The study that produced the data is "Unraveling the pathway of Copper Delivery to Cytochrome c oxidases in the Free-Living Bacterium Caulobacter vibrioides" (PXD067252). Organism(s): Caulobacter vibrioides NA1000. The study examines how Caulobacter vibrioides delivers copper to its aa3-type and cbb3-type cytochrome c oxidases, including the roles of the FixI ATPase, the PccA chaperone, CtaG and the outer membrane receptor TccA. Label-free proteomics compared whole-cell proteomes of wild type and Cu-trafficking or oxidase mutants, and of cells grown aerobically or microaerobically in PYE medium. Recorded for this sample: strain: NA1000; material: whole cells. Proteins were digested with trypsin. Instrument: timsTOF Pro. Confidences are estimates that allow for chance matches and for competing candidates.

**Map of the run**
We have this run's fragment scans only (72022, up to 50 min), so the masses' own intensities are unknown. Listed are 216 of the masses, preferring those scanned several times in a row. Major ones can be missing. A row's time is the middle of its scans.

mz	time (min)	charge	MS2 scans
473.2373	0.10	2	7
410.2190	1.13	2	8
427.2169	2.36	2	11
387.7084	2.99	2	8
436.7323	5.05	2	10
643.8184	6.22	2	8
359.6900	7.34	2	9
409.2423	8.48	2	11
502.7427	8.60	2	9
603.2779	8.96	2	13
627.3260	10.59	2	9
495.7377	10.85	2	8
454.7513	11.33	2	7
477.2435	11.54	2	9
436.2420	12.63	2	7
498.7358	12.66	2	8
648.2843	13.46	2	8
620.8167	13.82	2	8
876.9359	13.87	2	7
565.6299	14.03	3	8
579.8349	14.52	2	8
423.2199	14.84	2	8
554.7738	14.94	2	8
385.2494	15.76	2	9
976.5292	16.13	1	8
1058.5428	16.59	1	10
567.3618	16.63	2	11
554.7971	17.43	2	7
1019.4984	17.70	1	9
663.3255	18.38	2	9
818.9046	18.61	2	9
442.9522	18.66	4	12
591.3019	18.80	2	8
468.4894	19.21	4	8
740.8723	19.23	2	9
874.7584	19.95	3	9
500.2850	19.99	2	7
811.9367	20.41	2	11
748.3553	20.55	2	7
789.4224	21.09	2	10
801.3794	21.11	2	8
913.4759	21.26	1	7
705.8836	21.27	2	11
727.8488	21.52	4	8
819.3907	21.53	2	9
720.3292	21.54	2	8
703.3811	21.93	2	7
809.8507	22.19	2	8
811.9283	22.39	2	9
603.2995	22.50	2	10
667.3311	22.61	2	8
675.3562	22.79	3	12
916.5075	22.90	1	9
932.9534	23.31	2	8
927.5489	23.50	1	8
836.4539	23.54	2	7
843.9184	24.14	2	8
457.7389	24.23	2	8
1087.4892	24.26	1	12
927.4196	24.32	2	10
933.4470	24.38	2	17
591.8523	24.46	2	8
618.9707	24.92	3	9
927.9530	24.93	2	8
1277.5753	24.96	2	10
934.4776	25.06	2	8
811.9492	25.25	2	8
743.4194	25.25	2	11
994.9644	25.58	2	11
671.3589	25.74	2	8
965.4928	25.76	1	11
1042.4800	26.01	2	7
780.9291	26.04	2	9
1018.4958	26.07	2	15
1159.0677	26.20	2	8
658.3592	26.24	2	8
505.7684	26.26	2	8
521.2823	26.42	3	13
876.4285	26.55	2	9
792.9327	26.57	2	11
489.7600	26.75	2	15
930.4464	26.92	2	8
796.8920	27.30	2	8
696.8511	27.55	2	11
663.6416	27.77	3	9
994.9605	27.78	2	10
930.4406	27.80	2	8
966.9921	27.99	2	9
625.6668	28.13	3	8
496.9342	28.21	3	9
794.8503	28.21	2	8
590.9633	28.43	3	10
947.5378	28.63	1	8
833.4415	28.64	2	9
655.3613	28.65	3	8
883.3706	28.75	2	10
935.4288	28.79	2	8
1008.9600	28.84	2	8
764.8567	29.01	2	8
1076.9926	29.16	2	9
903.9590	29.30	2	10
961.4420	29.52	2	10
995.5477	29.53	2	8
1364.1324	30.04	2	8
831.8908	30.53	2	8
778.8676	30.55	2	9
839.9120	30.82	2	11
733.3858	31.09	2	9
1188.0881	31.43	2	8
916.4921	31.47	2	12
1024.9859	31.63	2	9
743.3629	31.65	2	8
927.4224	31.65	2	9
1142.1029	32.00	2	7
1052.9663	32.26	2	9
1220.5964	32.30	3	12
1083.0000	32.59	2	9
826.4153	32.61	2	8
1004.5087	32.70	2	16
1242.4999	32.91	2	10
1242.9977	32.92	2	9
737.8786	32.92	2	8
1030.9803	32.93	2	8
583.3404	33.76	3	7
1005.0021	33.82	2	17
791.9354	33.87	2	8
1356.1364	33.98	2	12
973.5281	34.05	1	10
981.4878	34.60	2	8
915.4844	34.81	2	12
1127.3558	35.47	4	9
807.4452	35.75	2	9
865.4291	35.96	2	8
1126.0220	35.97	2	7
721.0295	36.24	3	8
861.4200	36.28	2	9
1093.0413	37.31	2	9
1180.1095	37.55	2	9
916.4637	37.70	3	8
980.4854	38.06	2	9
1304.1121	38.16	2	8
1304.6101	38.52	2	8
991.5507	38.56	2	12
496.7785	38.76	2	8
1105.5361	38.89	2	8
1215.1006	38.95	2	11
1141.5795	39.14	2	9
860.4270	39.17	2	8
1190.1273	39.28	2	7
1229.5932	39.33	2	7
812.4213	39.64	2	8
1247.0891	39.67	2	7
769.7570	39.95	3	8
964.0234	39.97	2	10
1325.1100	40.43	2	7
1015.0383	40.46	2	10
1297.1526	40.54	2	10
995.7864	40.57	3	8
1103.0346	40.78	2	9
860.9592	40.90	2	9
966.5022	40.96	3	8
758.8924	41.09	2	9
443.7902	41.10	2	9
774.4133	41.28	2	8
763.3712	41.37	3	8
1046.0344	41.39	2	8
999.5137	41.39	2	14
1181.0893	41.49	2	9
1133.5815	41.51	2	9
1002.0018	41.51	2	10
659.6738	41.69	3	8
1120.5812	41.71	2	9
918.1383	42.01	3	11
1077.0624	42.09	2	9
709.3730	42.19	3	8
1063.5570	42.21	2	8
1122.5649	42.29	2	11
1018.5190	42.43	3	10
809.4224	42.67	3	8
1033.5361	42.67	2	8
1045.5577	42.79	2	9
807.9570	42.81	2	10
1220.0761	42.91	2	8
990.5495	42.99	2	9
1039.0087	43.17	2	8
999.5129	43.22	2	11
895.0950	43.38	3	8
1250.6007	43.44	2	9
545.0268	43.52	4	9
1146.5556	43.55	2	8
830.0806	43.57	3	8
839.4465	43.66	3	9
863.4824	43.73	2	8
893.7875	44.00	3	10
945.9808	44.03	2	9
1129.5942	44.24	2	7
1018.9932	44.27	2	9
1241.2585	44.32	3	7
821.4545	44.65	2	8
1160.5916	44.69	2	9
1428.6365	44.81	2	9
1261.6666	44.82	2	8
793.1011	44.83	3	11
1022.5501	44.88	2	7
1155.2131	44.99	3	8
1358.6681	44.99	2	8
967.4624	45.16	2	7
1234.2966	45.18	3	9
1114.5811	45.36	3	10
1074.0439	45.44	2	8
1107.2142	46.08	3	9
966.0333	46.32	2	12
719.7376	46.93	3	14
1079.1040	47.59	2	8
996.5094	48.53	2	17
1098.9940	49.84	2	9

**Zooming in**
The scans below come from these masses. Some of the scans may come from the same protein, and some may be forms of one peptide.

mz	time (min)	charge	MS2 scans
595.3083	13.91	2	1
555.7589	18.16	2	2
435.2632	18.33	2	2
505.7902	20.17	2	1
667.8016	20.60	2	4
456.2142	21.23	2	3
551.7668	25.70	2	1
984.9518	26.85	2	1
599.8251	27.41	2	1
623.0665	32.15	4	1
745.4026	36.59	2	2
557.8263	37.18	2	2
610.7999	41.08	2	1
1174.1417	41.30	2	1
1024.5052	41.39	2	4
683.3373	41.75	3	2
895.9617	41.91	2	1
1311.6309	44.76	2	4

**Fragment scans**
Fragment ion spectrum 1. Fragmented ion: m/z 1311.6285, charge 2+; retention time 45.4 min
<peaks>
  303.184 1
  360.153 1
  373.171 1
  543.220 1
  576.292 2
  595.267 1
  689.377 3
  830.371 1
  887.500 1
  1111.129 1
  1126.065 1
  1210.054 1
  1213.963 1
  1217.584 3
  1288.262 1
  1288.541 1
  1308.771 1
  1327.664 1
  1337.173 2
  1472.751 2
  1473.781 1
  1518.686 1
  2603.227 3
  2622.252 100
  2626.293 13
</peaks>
Fragment matches:
| m/z | ion |
|---|---|
| 2622.252 | p+ |
| 689.377 | y5+ |
| 576.292 | y4+ |
| 303.184 | y2+ |
Candidate: QDEVSVADSLC[+57.0215]ASGSVSQILC[+57.0215]LQR, 0.60
From: Outer membrane protein assembly factor BamA (bamA, A0A0H3C9L0), if the peptide is right

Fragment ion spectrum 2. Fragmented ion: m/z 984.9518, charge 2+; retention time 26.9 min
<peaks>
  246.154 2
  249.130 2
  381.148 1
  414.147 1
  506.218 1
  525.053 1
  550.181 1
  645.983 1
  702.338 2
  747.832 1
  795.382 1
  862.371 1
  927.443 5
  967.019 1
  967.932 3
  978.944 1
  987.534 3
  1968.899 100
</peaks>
Fragment matches:
| m/z | ion |
|---|---|
| 1968.899 | p+ |
| 927.443 | y17++ |
| 246.154 | y2+ |
| 862.371 | b16++ |
| 381.148 | b3+ |
| 550.181 | b5-NH3+ |
Candidate: DHQADATALDDLGREDAR, 0.60
From: Na(+)/H(+) antiporter NhaA (nhaA, Q9AAZ2), if the peptide is right

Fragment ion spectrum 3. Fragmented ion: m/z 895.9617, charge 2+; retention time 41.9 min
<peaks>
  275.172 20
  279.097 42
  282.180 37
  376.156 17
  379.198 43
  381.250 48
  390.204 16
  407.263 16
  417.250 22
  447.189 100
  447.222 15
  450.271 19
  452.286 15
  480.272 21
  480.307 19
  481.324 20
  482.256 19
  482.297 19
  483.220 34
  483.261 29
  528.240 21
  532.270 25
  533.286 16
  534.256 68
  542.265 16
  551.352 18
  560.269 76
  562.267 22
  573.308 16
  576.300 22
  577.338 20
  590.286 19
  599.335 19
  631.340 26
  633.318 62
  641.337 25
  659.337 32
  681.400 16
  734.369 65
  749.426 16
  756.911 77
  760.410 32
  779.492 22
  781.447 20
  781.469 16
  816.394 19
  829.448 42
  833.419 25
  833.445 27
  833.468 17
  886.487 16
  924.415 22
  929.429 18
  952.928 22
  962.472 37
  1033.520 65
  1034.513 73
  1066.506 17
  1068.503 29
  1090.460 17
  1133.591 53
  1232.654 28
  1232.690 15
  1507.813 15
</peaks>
Fragment matches:
| m/z | ion |
|---|---|
| 447.189 | b4+ |
| 756.911 | y15++ |
| 560.269 | b5+ |
| 534.256 | y5+ |
| 734.369 | y7+ |
| 1033.520 | y10+ |
| 633.318 | y6+ |
| 381.250 | int. PALV |
| 279.097 | b2+ |
| 829.448 | b8+ |
| 282.180 | int. PAL |
| 962.472 | y9+ |
| 659.337 | b6+ |
| 833.445 | y8+ |
| 641.337 | b6-H2O+ |
| 275.172 | y2+ |
| 816.394 | y8-NH3+ |
| 376.156 | b3+ |
| 542.265 | b5-H2O+ |
| 390.204 | y3+ |
| 447.222 | y4+ |
Candidate: DYPALVVAEVTVSGDQK, 0.99
From: SOUL domain heme-binding protein (CCNA_02632, A0A0H3C9K4)

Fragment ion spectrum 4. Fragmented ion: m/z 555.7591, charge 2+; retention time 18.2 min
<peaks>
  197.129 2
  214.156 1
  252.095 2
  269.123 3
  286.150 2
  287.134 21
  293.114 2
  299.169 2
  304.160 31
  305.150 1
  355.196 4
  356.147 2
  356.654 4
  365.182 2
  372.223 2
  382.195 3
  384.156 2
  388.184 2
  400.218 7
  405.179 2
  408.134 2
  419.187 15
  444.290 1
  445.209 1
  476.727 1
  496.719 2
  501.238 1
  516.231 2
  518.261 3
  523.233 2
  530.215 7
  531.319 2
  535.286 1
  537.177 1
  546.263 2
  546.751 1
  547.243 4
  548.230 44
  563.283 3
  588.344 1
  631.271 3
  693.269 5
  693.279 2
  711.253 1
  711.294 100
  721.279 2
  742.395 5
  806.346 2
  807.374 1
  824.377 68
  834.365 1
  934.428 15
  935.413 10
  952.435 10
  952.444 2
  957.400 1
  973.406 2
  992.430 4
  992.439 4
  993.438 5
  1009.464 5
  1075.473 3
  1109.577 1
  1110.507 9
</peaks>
Fragment matches:
| m/z | ion |
|---|---|
| 711.294 | y5+ |
| 824.377 | y6+ |
| 548.230 | y4+ |
| 304.160 | y2+ |
| 287.134 | b3+ |
| 419.187 | y3+ |
| 934.428 | y7-H2O+ |
| 952.435 | y7+ |
| 935.413 | y7-NH3+ |
| 1110.507 | p+ |
| 400.218 | b4+ |
| 530.215 | y4-H2O+ |
| 1009.464 | y8+ |
| 547.243 | p-NH3++ |
| 992.430 | y8-NH3+ |
| 563.283 | b5+ |
| 269.123 | b3-H2O+ |
| 299.169 | int. GQL |
| 693.279 | y5-H2O+ |
| 372.223 | a4+ |
| 293.114 | int. YE |
| 546.263 | b5-NH3+ |
| 286.150 | y2-H2O+ |
| 356.147 | y5++ |
| 496.719 | y8-NH3++ |
| 535.286 | a5+ |
| 546.751 | p-H2O++ |
| 476.727 | y7++ |
Candidate: TGQLYEDER, 0.99
From: Outer membrane protein assembly factor BamA (bamA, A0A0H3C9L0)

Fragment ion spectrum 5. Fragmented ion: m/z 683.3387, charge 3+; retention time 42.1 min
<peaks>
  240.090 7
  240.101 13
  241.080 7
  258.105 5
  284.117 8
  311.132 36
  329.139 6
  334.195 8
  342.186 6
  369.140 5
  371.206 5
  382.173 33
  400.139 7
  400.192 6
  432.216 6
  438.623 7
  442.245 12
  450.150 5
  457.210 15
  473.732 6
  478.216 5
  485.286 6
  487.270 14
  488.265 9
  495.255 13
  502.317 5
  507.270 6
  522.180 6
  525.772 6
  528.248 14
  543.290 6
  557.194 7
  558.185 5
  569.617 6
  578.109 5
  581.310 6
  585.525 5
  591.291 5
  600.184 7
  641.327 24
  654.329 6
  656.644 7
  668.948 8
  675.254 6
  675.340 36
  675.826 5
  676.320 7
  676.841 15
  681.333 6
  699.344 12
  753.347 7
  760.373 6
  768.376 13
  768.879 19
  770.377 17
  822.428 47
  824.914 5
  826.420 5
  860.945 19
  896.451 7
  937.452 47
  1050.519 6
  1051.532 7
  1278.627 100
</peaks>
Fragment matches:
| m/z | ion |
|---|---|
| 1278.627 | y11+ |
| 822.428 | y7+ |
| 937.452 | y8+ |
| 675.340 | y12++ |
| 311.132 | b3-H2O+ |
| 382.173 | b4-H2O+ |
| 768.879 | y13++ iso1 |
| 770.377 | b7+ |
| 457.210 | int. PMLD |
| 487.270 | y4+ |
| 240.101 | b2-H2O+ |
| 495.255 | b5-H2O+ |
| 768.376 | y13++ |
| 699.344 | b6+ |
| 442.245 | int. AALW |
| 753.347 | b7-NH3+ |
| 676.320 | int. PTHPGW |
| 241.080 | b2-NH3+ |
| 1051.532 | y9+ iso1 |
| 342.186 | int. PML |
| 681.333 | b6-H2O+ |
| 329.139 | b3+ |
| 525.772 | y9++ |
| 1050.519 | y9+ |
| 371.206 | int. ALW |
| 591.291 | y10++ |
| 824.914 | y14++ |
| 258.105 | b2+ |
| 478.216 | int. HPGW |
Candidate: EQAALWAPMLDPTHPGWK, 0.99
From: Histidine phosphotransferase ShpA (shpA, A0A0H3C8T5)

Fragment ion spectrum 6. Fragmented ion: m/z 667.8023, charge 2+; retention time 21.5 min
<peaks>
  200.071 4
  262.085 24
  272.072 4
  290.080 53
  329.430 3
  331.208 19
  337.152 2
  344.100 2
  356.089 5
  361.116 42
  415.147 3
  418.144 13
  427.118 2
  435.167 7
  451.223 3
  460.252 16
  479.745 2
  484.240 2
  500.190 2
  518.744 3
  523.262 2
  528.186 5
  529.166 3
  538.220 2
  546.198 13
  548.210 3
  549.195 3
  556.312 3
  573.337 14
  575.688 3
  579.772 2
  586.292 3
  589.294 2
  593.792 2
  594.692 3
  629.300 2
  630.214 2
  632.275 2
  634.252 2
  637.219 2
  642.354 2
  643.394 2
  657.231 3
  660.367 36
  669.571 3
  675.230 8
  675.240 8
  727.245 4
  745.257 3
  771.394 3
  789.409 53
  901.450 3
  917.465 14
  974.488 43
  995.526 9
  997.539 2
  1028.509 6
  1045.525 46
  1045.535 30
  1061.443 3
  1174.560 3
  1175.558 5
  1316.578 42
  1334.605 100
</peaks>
Fragment matches:
| m/z | ion |
|---|---|
| 1334.605 | p+ |
| 789.409 | y7+ |
| 290.080 | b2+ |
| 1045.525 | y10+ |
| 974.488 | y9+ |
| 361.116 | b3+ |
| 660.367 | y6+ |
| 262.085 | a2+ |
| 331.208 | y3+ |
| 460.252 | y4+ |
| 917.465 | y8+ |
| 573.337 | y5+ |
| 418.144 | b4+ |
| 546.198 | b5+ |
| 675.240 | b6+ |
| 1028.509 | y10-NH3+ |
| 1175.558 | y11+ iso1 |
| 528.186 | b5-H2O+ |
| 272.072 | b2-H2O+ |
| 1174.560 | y11+ |
| 529.166 | b5-NH3+ |
| 657.231 | b6-H2O+ |
| 771.394 | y7-H2O+ |
| 556.312 | y5-NH3+ |
| 642.354 | y6-H2O+ |
| 523.262 | y10++ |
Candidate: C[+57.0215]EAGQESLEGVR, 0.99
From: Histidine phosphotransferase ShpA (shpA, A0A0H3C8T5)

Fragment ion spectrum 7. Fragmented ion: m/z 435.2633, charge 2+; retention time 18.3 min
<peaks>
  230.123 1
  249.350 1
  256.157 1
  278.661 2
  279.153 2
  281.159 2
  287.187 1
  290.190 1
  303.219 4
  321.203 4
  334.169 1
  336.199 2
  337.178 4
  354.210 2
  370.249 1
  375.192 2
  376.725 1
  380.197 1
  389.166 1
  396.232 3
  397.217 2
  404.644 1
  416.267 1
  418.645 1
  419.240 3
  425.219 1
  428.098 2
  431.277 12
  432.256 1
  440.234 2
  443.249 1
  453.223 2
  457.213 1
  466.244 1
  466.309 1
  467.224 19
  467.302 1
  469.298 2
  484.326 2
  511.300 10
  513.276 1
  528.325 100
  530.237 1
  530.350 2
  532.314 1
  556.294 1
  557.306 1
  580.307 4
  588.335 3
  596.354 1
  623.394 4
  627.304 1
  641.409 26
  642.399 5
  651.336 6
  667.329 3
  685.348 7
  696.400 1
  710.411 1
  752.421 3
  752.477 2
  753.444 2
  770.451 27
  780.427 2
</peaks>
Fragment matches:
| m/z | ion |
|---|---|
| 528.325 | y4+ |
| 770.451 | y6+ |
| 641.409 | y5+ |
| 431.277 | y3+ |
| 511.300 | y4-NH3+ |
| 321.203 | y5++ |
| 303.219 | y2+ |
| 256.157 | y4-NH3++ |
| 376.725 | y6-H2O++ |
Candidate: VELPQKR, 0.98
From: Outer membrane protein assembly factor BamA (bamA, A0A0H3C9L0)

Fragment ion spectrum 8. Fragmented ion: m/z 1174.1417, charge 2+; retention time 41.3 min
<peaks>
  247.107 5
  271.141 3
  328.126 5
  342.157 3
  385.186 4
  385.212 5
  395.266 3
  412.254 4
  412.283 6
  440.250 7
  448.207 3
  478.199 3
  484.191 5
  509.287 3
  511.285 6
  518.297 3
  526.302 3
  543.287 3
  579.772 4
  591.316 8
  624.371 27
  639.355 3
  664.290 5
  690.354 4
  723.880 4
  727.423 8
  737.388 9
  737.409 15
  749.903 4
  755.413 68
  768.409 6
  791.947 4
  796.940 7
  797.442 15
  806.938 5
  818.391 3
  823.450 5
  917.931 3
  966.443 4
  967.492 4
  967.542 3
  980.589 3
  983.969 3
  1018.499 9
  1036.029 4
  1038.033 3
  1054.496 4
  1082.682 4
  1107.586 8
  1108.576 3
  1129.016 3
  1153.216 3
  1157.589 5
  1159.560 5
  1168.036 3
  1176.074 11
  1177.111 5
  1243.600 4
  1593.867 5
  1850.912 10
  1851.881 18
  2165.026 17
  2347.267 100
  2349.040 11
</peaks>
Fragment matches:
| m/z | ion |
|---|---|
| 2347.267 | p+ |
| 755.413 | b8+ |
| 624.371 | b7+ |
| 737.409 | b8-H2O+ |
| 1107.586 | b12+ |
| 440.250 | b5+ |
| 796.940 | y17++ |
| 511.285 | b6+ |
| 412.254 | a5+ |
| 395.266 | int. PIAL |
| 518.297 | y5+ |
| 526.302 | int. PIALM |
Candidate: GATPIALMPPGTAPTPIGSVNAVSK, 0.90
From: Aminotransferase domain protein (CCNA_02496, A0A0H3CAN4)

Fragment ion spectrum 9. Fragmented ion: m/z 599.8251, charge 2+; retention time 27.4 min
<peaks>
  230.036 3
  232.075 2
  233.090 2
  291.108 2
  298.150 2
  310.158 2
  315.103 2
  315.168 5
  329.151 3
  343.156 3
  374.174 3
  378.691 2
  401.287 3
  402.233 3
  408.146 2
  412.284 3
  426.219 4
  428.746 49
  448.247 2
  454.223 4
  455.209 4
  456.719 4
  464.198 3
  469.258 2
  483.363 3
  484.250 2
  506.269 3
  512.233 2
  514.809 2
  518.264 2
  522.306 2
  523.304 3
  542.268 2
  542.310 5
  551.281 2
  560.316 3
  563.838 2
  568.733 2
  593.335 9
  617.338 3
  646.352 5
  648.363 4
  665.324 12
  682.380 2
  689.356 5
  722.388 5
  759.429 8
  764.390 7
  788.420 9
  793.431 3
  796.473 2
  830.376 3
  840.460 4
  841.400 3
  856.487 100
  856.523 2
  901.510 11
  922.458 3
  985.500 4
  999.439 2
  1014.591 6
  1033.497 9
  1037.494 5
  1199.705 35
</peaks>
Fragment matches:
| m/z | ion |
|---|---|
| 856.487 | y7+ |
| 428.746 | y7++ |
| 759.429 | y6+ |
| 646.352 | y5+ |
| 315.168 | y5-NH3++ |
| 542.310 | y10++ |
| 455.209 | int. PLED |
| 343.156 | b4+ |
Candidate: DGGIPLEDVKR, 0.90
From: Antitoxin RelB3 (relB3, Q9A4F5)

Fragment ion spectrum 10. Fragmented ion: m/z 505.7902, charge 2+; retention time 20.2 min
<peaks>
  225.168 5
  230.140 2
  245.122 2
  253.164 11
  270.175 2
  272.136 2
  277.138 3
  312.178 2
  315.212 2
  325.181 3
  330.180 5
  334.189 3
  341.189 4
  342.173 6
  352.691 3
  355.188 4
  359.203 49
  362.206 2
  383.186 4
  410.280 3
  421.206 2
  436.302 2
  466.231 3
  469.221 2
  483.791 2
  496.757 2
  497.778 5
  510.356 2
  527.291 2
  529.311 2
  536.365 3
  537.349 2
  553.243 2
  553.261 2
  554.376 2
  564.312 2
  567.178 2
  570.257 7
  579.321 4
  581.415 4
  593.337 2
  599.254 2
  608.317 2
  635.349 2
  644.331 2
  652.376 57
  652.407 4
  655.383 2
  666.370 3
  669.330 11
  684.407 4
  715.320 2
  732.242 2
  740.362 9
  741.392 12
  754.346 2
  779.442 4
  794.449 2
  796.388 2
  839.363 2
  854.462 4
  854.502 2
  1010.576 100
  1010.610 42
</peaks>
Fragment matches:
| m/z | ion |
|---|---|
| 1010.576 | p+ |
| 652.376 | b6+ |
| 359.203 | y3+ |
| 741.392 | y7+ |
| 253.164 | b2-NH3+ |
| 342.173 | y3-NH3+ |
| 854.462 | y8+ |
| 341.189 | y3-H2O+ |
| 537.349 | b5+ |
| 644.331 | y6+ |
| 635.349 | b6-NH3+ |
| 245.122 | y2-NH3+ |
Candidate: RLPAVDPSR, 0.99
From: Na(+)/H(+) antiporter NhaA (nhaA, Q9AAZ2)

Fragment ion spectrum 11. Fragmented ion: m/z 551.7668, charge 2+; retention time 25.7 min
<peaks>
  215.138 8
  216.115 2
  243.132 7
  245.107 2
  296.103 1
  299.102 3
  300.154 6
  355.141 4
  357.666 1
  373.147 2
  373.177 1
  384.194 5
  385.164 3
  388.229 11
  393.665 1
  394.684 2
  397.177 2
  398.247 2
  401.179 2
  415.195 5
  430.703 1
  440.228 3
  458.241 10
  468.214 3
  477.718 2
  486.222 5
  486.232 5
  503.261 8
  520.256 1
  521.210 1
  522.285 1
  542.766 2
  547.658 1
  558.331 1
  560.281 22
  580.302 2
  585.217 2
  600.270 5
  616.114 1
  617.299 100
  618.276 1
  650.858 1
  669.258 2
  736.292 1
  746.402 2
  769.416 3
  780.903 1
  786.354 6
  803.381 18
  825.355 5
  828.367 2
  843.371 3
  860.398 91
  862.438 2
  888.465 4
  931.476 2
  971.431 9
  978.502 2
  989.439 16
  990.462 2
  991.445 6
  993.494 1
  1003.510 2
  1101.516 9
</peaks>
Fragment matches:
| m/z | ion |
|---|---|
| 617.299 | y6+ |
| 860.398 | y8+ |
| 560.281 | y5+ |
| 803.381 | y7+ |
| 989.439 | y9+ |
| 388.229 | y3+ |
| 458.241 | a4+ |
| 971.431 | y9-H2O+ |
| 215.138 | a2+ |
| 503.261 | y4+ |
| 243.132 | b2+ |
| 786.354 | y7-NH3+ |
| 300.154 | b3+ |
| 600.270 | b6+ |
| 486.222 | y9-H2O++ |
| 486.232 | b4+ |
| 355.141 | int. EGW-H2O |
| 843.371 | y8-NH3+ |
| 542.766 | p-H2O++ |
| 373.147 | int. EGW |
| 430.703 | y8++ |
Candidate: IEGWGGDNVR, 0.99
From: Outer membrane protein assembly factor BamA (bamA, A0A0H3C9L0)

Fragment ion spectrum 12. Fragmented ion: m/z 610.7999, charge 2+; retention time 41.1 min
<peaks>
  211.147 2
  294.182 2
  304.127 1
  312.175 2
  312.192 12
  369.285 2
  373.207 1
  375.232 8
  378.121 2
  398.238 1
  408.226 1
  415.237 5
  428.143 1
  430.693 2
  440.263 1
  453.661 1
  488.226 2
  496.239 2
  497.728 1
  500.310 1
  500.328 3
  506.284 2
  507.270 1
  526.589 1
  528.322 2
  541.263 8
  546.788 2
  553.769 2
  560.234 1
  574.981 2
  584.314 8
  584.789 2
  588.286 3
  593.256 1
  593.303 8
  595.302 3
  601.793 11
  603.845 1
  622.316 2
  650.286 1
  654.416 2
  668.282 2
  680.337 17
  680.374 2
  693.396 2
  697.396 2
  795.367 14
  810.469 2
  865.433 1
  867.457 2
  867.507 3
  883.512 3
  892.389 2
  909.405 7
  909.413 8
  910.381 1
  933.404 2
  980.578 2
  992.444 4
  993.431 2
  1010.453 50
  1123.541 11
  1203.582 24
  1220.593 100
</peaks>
Fragment matches:
| m/z | ion |
|---|---|
| 1220.593 | p+ |
| 1010.453 | y9+ |
| 680.337 | y6+ |
| 795.367 | y7+ |
| 312.192 | b3+ |
| 1123.541 | y10+ |
| 601.793 | p-H2O++ |
| 375.232 | y3+ |
| 541.263 | b5+ |
| 593.303 | y5+ |
| 909.413 | y8+ |
| 992.444 | y9-H2O+ |
| 993.431 | y9-NH3+ |
| 506.284 | y4+ |
| 294.182 | b3-H2O+ |
| 553.769 | y10-NH3++ |
| 892.389 | y8-NH3+ |
| 211.147 | b2+ |
| 933.404 | b9+ |
| 408.226 | b4-H2O+ |
Candidate: PLTNDSSMSLR, 0.99
From: Outer membrane protein assembly factor BamA (bamA, A0A0H3C9L0)

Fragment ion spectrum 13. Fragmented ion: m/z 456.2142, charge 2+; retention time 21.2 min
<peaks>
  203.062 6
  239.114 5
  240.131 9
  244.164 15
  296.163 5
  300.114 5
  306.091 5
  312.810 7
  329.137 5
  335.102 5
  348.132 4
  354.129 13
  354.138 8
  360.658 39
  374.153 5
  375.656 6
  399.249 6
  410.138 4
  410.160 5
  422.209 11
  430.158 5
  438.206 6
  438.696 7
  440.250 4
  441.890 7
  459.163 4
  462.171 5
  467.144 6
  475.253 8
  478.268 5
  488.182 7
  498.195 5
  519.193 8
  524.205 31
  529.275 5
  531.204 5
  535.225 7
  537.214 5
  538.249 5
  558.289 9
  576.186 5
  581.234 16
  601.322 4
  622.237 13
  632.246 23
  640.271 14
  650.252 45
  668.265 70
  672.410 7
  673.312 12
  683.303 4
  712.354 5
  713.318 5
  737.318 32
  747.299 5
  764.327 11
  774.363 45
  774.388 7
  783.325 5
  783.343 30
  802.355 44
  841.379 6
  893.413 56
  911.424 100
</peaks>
Fragment matches: no assignments
Candidate: no reliable match

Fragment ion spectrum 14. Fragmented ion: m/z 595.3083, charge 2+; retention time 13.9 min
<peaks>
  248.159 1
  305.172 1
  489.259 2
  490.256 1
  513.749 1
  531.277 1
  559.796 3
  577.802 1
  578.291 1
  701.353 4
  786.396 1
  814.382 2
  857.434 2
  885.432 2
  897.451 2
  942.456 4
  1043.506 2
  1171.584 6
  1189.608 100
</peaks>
Fragment matches: no assignments
Candidate: none found

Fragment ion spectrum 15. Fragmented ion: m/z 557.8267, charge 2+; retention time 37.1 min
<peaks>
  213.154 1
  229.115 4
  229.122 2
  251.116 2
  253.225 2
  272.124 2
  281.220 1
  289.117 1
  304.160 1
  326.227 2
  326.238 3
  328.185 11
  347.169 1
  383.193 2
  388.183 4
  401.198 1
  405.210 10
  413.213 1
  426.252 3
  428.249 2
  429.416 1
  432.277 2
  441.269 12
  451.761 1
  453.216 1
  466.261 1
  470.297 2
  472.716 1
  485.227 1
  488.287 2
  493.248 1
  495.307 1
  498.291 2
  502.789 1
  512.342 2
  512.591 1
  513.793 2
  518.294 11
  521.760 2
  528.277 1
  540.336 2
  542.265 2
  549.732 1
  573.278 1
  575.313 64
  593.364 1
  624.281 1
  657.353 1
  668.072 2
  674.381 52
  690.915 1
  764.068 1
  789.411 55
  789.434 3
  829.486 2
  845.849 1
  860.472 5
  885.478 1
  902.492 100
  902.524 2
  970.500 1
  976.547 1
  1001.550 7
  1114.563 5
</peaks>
Fragment matches:
| m/z | ion |
|---|---|
| 902.492 | y8+ |
| 575.313 | y5+ |
| 789.411 | y7+ |
| 674.381 | y6+ |
| 441.269 | b4+ |
| 328.185 | int. VLD |
| 518.294 | y4+ |
| 405.210 | y3+ |
| 1001.550 | y9+ |
| 388.183 | y3-NH3+ |
| 512.342 | a5+ |
| 540.336 | b5+ |
| 272.124 | int. DVG |
| 304.160 | y2+ |
| 657.353 | y6-NH3+ |
Candidate: LVLDVGITER, 0.99
From: Outer membrane protein assembly factor BamA (bamA, A0A0H3C9L0)

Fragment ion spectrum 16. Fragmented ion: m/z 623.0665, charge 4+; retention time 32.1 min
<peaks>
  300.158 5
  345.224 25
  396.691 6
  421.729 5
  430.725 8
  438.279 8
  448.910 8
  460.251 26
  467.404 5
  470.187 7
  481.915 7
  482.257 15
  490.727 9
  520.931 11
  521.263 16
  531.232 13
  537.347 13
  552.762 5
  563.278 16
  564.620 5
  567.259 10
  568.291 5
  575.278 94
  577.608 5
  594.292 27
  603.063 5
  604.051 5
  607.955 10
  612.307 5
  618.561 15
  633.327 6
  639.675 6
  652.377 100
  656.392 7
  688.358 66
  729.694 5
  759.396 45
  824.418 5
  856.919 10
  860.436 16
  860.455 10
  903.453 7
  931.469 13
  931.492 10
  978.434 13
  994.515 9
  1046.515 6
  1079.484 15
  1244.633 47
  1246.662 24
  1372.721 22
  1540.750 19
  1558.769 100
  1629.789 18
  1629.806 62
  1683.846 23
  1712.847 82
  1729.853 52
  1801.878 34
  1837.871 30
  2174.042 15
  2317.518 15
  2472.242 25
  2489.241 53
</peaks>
Against scan 10, this peptide measures about 1478.67 Da heavier. Recurring here: that scan's b5+ and b6+. Shifted by that mass: that scan's y3+ to 1837.871 (y17+ here).
Fragment matches:
| m/z | ion |
|---|---|
| 652.377 | b6+ |
| 1558.769 | b14+ |
| 575.278 | y5+ |
| 1712.847 | b16-H2O+ |
| 688.358 | y6+ |
| 1629.806 | b15+ |
| 2489.241 | p+ |
| 1244.633 | b11+ |
| 759.396 | y7+ |
| 1801.878 | b17+ |
| 1837.871 | y17+ |
| 460.251 | y4+ |
| 345.224 | y3+ |
| 1372.721 | b12+ |
| 1540.750 | b14-H2O+ |
| 618.561 | p-H2O++++ |
| 537.347 | b5+ |
| 931.492 | y9+ |
| 856.919 | b16-H2O++ |
| 860.455 | y8+ |
| 430.725 | y8++ |
| 438.279 | b4+ |
| 481.915 | b13+++ |
| 1046.515 | y10+ |
| 421.729 | y8-H2O++ |
Candidate: RLPAVDPSRDHQADATALDDLGR, 0.99
From: Na(+)/H(+) antiporter NhaA (nhaA, Q9AAZ2)

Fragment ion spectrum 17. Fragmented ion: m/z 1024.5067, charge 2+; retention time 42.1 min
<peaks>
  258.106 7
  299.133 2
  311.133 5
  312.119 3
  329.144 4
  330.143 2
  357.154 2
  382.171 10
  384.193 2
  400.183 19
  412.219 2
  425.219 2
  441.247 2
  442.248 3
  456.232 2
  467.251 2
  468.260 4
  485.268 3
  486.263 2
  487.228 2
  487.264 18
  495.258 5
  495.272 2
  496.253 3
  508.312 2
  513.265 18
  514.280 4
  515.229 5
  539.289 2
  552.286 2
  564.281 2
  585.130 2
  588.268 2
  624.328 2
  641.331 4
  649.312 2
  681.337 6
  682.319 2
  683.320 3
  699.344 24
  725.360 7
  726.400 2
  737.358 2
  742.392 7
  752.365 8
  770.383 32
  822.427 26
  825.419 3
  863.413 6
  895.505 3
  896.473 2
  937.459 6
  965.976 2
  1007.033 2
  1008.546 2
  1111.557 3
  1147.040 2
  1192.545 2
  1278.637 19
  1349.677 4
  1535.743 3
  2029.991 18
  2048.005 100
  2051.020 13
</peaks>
Same neutral mass as scan 5, in a different charge state and at about the same time. The peaks in common include that scan's b2+, b3+, b6+, b7+, y4+, y7+, y8+ and y11+.
Fragment matches:
| m/z | ion |
|---|---|
| 2048.005 | p+ |
| 770.383 | b7+ |
| 822.427 | y7+ |
| 699.344 | b6+ |
| 1278.637 | y11+ |
| 400.183 | b4+ |
| 513.265 | b5+ |
| 487.264 | y4+ |
| 382.171 | b4-H2O+ |
| 752.365 | b7-H2O+ |
| 742.392 | a7+ |
| 258.106 | b2+ |
| 725.360 | y6+ |
| 937.459 | y8+ |
| 681.337 | b6-H2O+ |
| 495.258 | b5-H2O+ |
| 311.133 | b3-H2O+ |
| 1349.677 | y12+ |
| 329.144 | b3+ |
| 468.260 | int. LWAP |
| 485.268 | a5+ |
| 1535.743 | y13+ |
| 1111.557 | b10+ |
| 312.119 | b3-NH3+ |
| 682.319 | b6-NH3+ |
| 624.328 | y5+ |
Candidate: EQAALWAPMLDPTHPGWK, 0.99
From: Histidine phosphotransferase ShpA (shpA, A0A0H3C8T5)

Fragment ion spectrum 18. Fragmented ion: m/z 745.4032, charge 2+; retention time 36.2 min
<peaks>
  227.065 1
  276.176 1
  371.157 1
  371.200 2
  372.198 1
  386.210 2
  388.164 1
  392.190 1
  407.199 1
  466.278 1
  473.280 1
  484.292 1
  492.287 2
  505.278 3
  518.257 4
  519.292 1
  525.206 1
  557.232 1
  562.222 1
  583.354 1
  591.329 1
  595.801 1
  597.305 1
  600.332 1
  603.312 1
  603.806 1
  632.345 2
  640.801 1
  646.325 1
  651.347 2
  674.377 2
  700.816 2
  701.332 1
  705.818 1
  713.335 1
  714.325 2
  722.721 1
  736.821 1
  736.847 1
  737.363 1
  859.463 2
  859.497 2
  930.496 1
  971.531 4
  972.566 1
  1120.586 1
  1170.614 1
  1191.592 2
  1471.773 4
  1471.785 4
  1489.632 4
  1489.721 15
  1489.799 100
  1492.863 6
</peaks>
Fragment matches:
| m/z | ion |
|---|---|
| 1489.799 | p+ |
| 518.257 | y5+ |
| 371.200 | b3+ |
| 859.463 | b7+ |
| 386.210 | y4-H2O+ |
| 484.292 | b4+ |
| 583.354 | b5+ |
| 972.566 | b8+ |
| 466.278 | b4-H2O+ |
Candidate: RVDLVFEINEGAK, 0.90
From: Outer membrane protein assembly factor BamA (bamA, A0A0H3C9L0)

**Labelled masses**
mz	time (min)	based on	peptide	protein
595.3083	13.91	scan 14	unknown	-
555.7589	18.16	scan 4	TGQLYEDER	bamA
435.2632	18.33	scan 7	VELPQKR	bamA
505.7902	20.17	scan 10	RLPAVDPSR	nhaA
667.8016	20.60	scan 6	C[+57.0215]EAGQESLEGVR	shpA
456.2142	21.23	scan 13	unknown	-
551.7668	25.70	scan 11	IEGWGGDNVR	bamA
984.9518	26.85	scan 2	DHQADATALDDLGREDAR (uncertain)	nhaA, if the peptide is right
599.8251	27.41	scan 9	DGGIPLEDVKR	relB3
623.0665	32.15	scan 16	RLPAVDPSRDHQADATALDDLGR	nhaA
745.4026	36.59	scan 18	RVDLVFEINEGAK	bamA
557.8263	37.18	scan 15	LVLDVGITER	bamA
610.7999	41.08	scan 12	PLTNDSSMSLR	bamA
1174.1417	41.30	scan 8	GATPIALMPPGTAPTPIGSVNAVSK	Aminotransferase domain protein (A0A0H3CAN4)
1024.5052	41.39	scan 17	EQAALWAPMLDPTHPGWK	shpA
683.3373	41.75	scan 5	EQAALWAPMLDPTHPGWK	shpA
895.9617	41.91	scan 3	DYPALVVAEVTVSGDQK	SOUL domain heme-binding protein (A0A0H3C9K4)
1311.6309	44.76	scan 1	QDEVSVADSLC[+57.0215]ASGSVSQILC[+57.0215]LQR (uncertain)	bamA, if the peptide is right

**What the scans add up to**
- Scans 4, 7, 11, 12, 15 and 18: 6 peptides of Outer membrane protein assembly factor BamA (bamA, A0A0H3C9L0). These scans cover residues 171-189, 308-316, 453-462, 531-541 and 641-650 of its 787 residues. Scan 1 may belong here too.
- Scans 5, 6 and 17: 2 peptides of Histidine phosphotransferase ShpA (shpA, A0A0H3C8T5). These scans cover residues 35-52 and 77-88 of its 112 residues.
- Scans 10 and 16: 2 peptides of Na(+)/H(+) antiporter NhaA (nhaA, Q9AAZ2). These scans cover residues 387-409 of its 413 residues. Scan 2 may belong here too.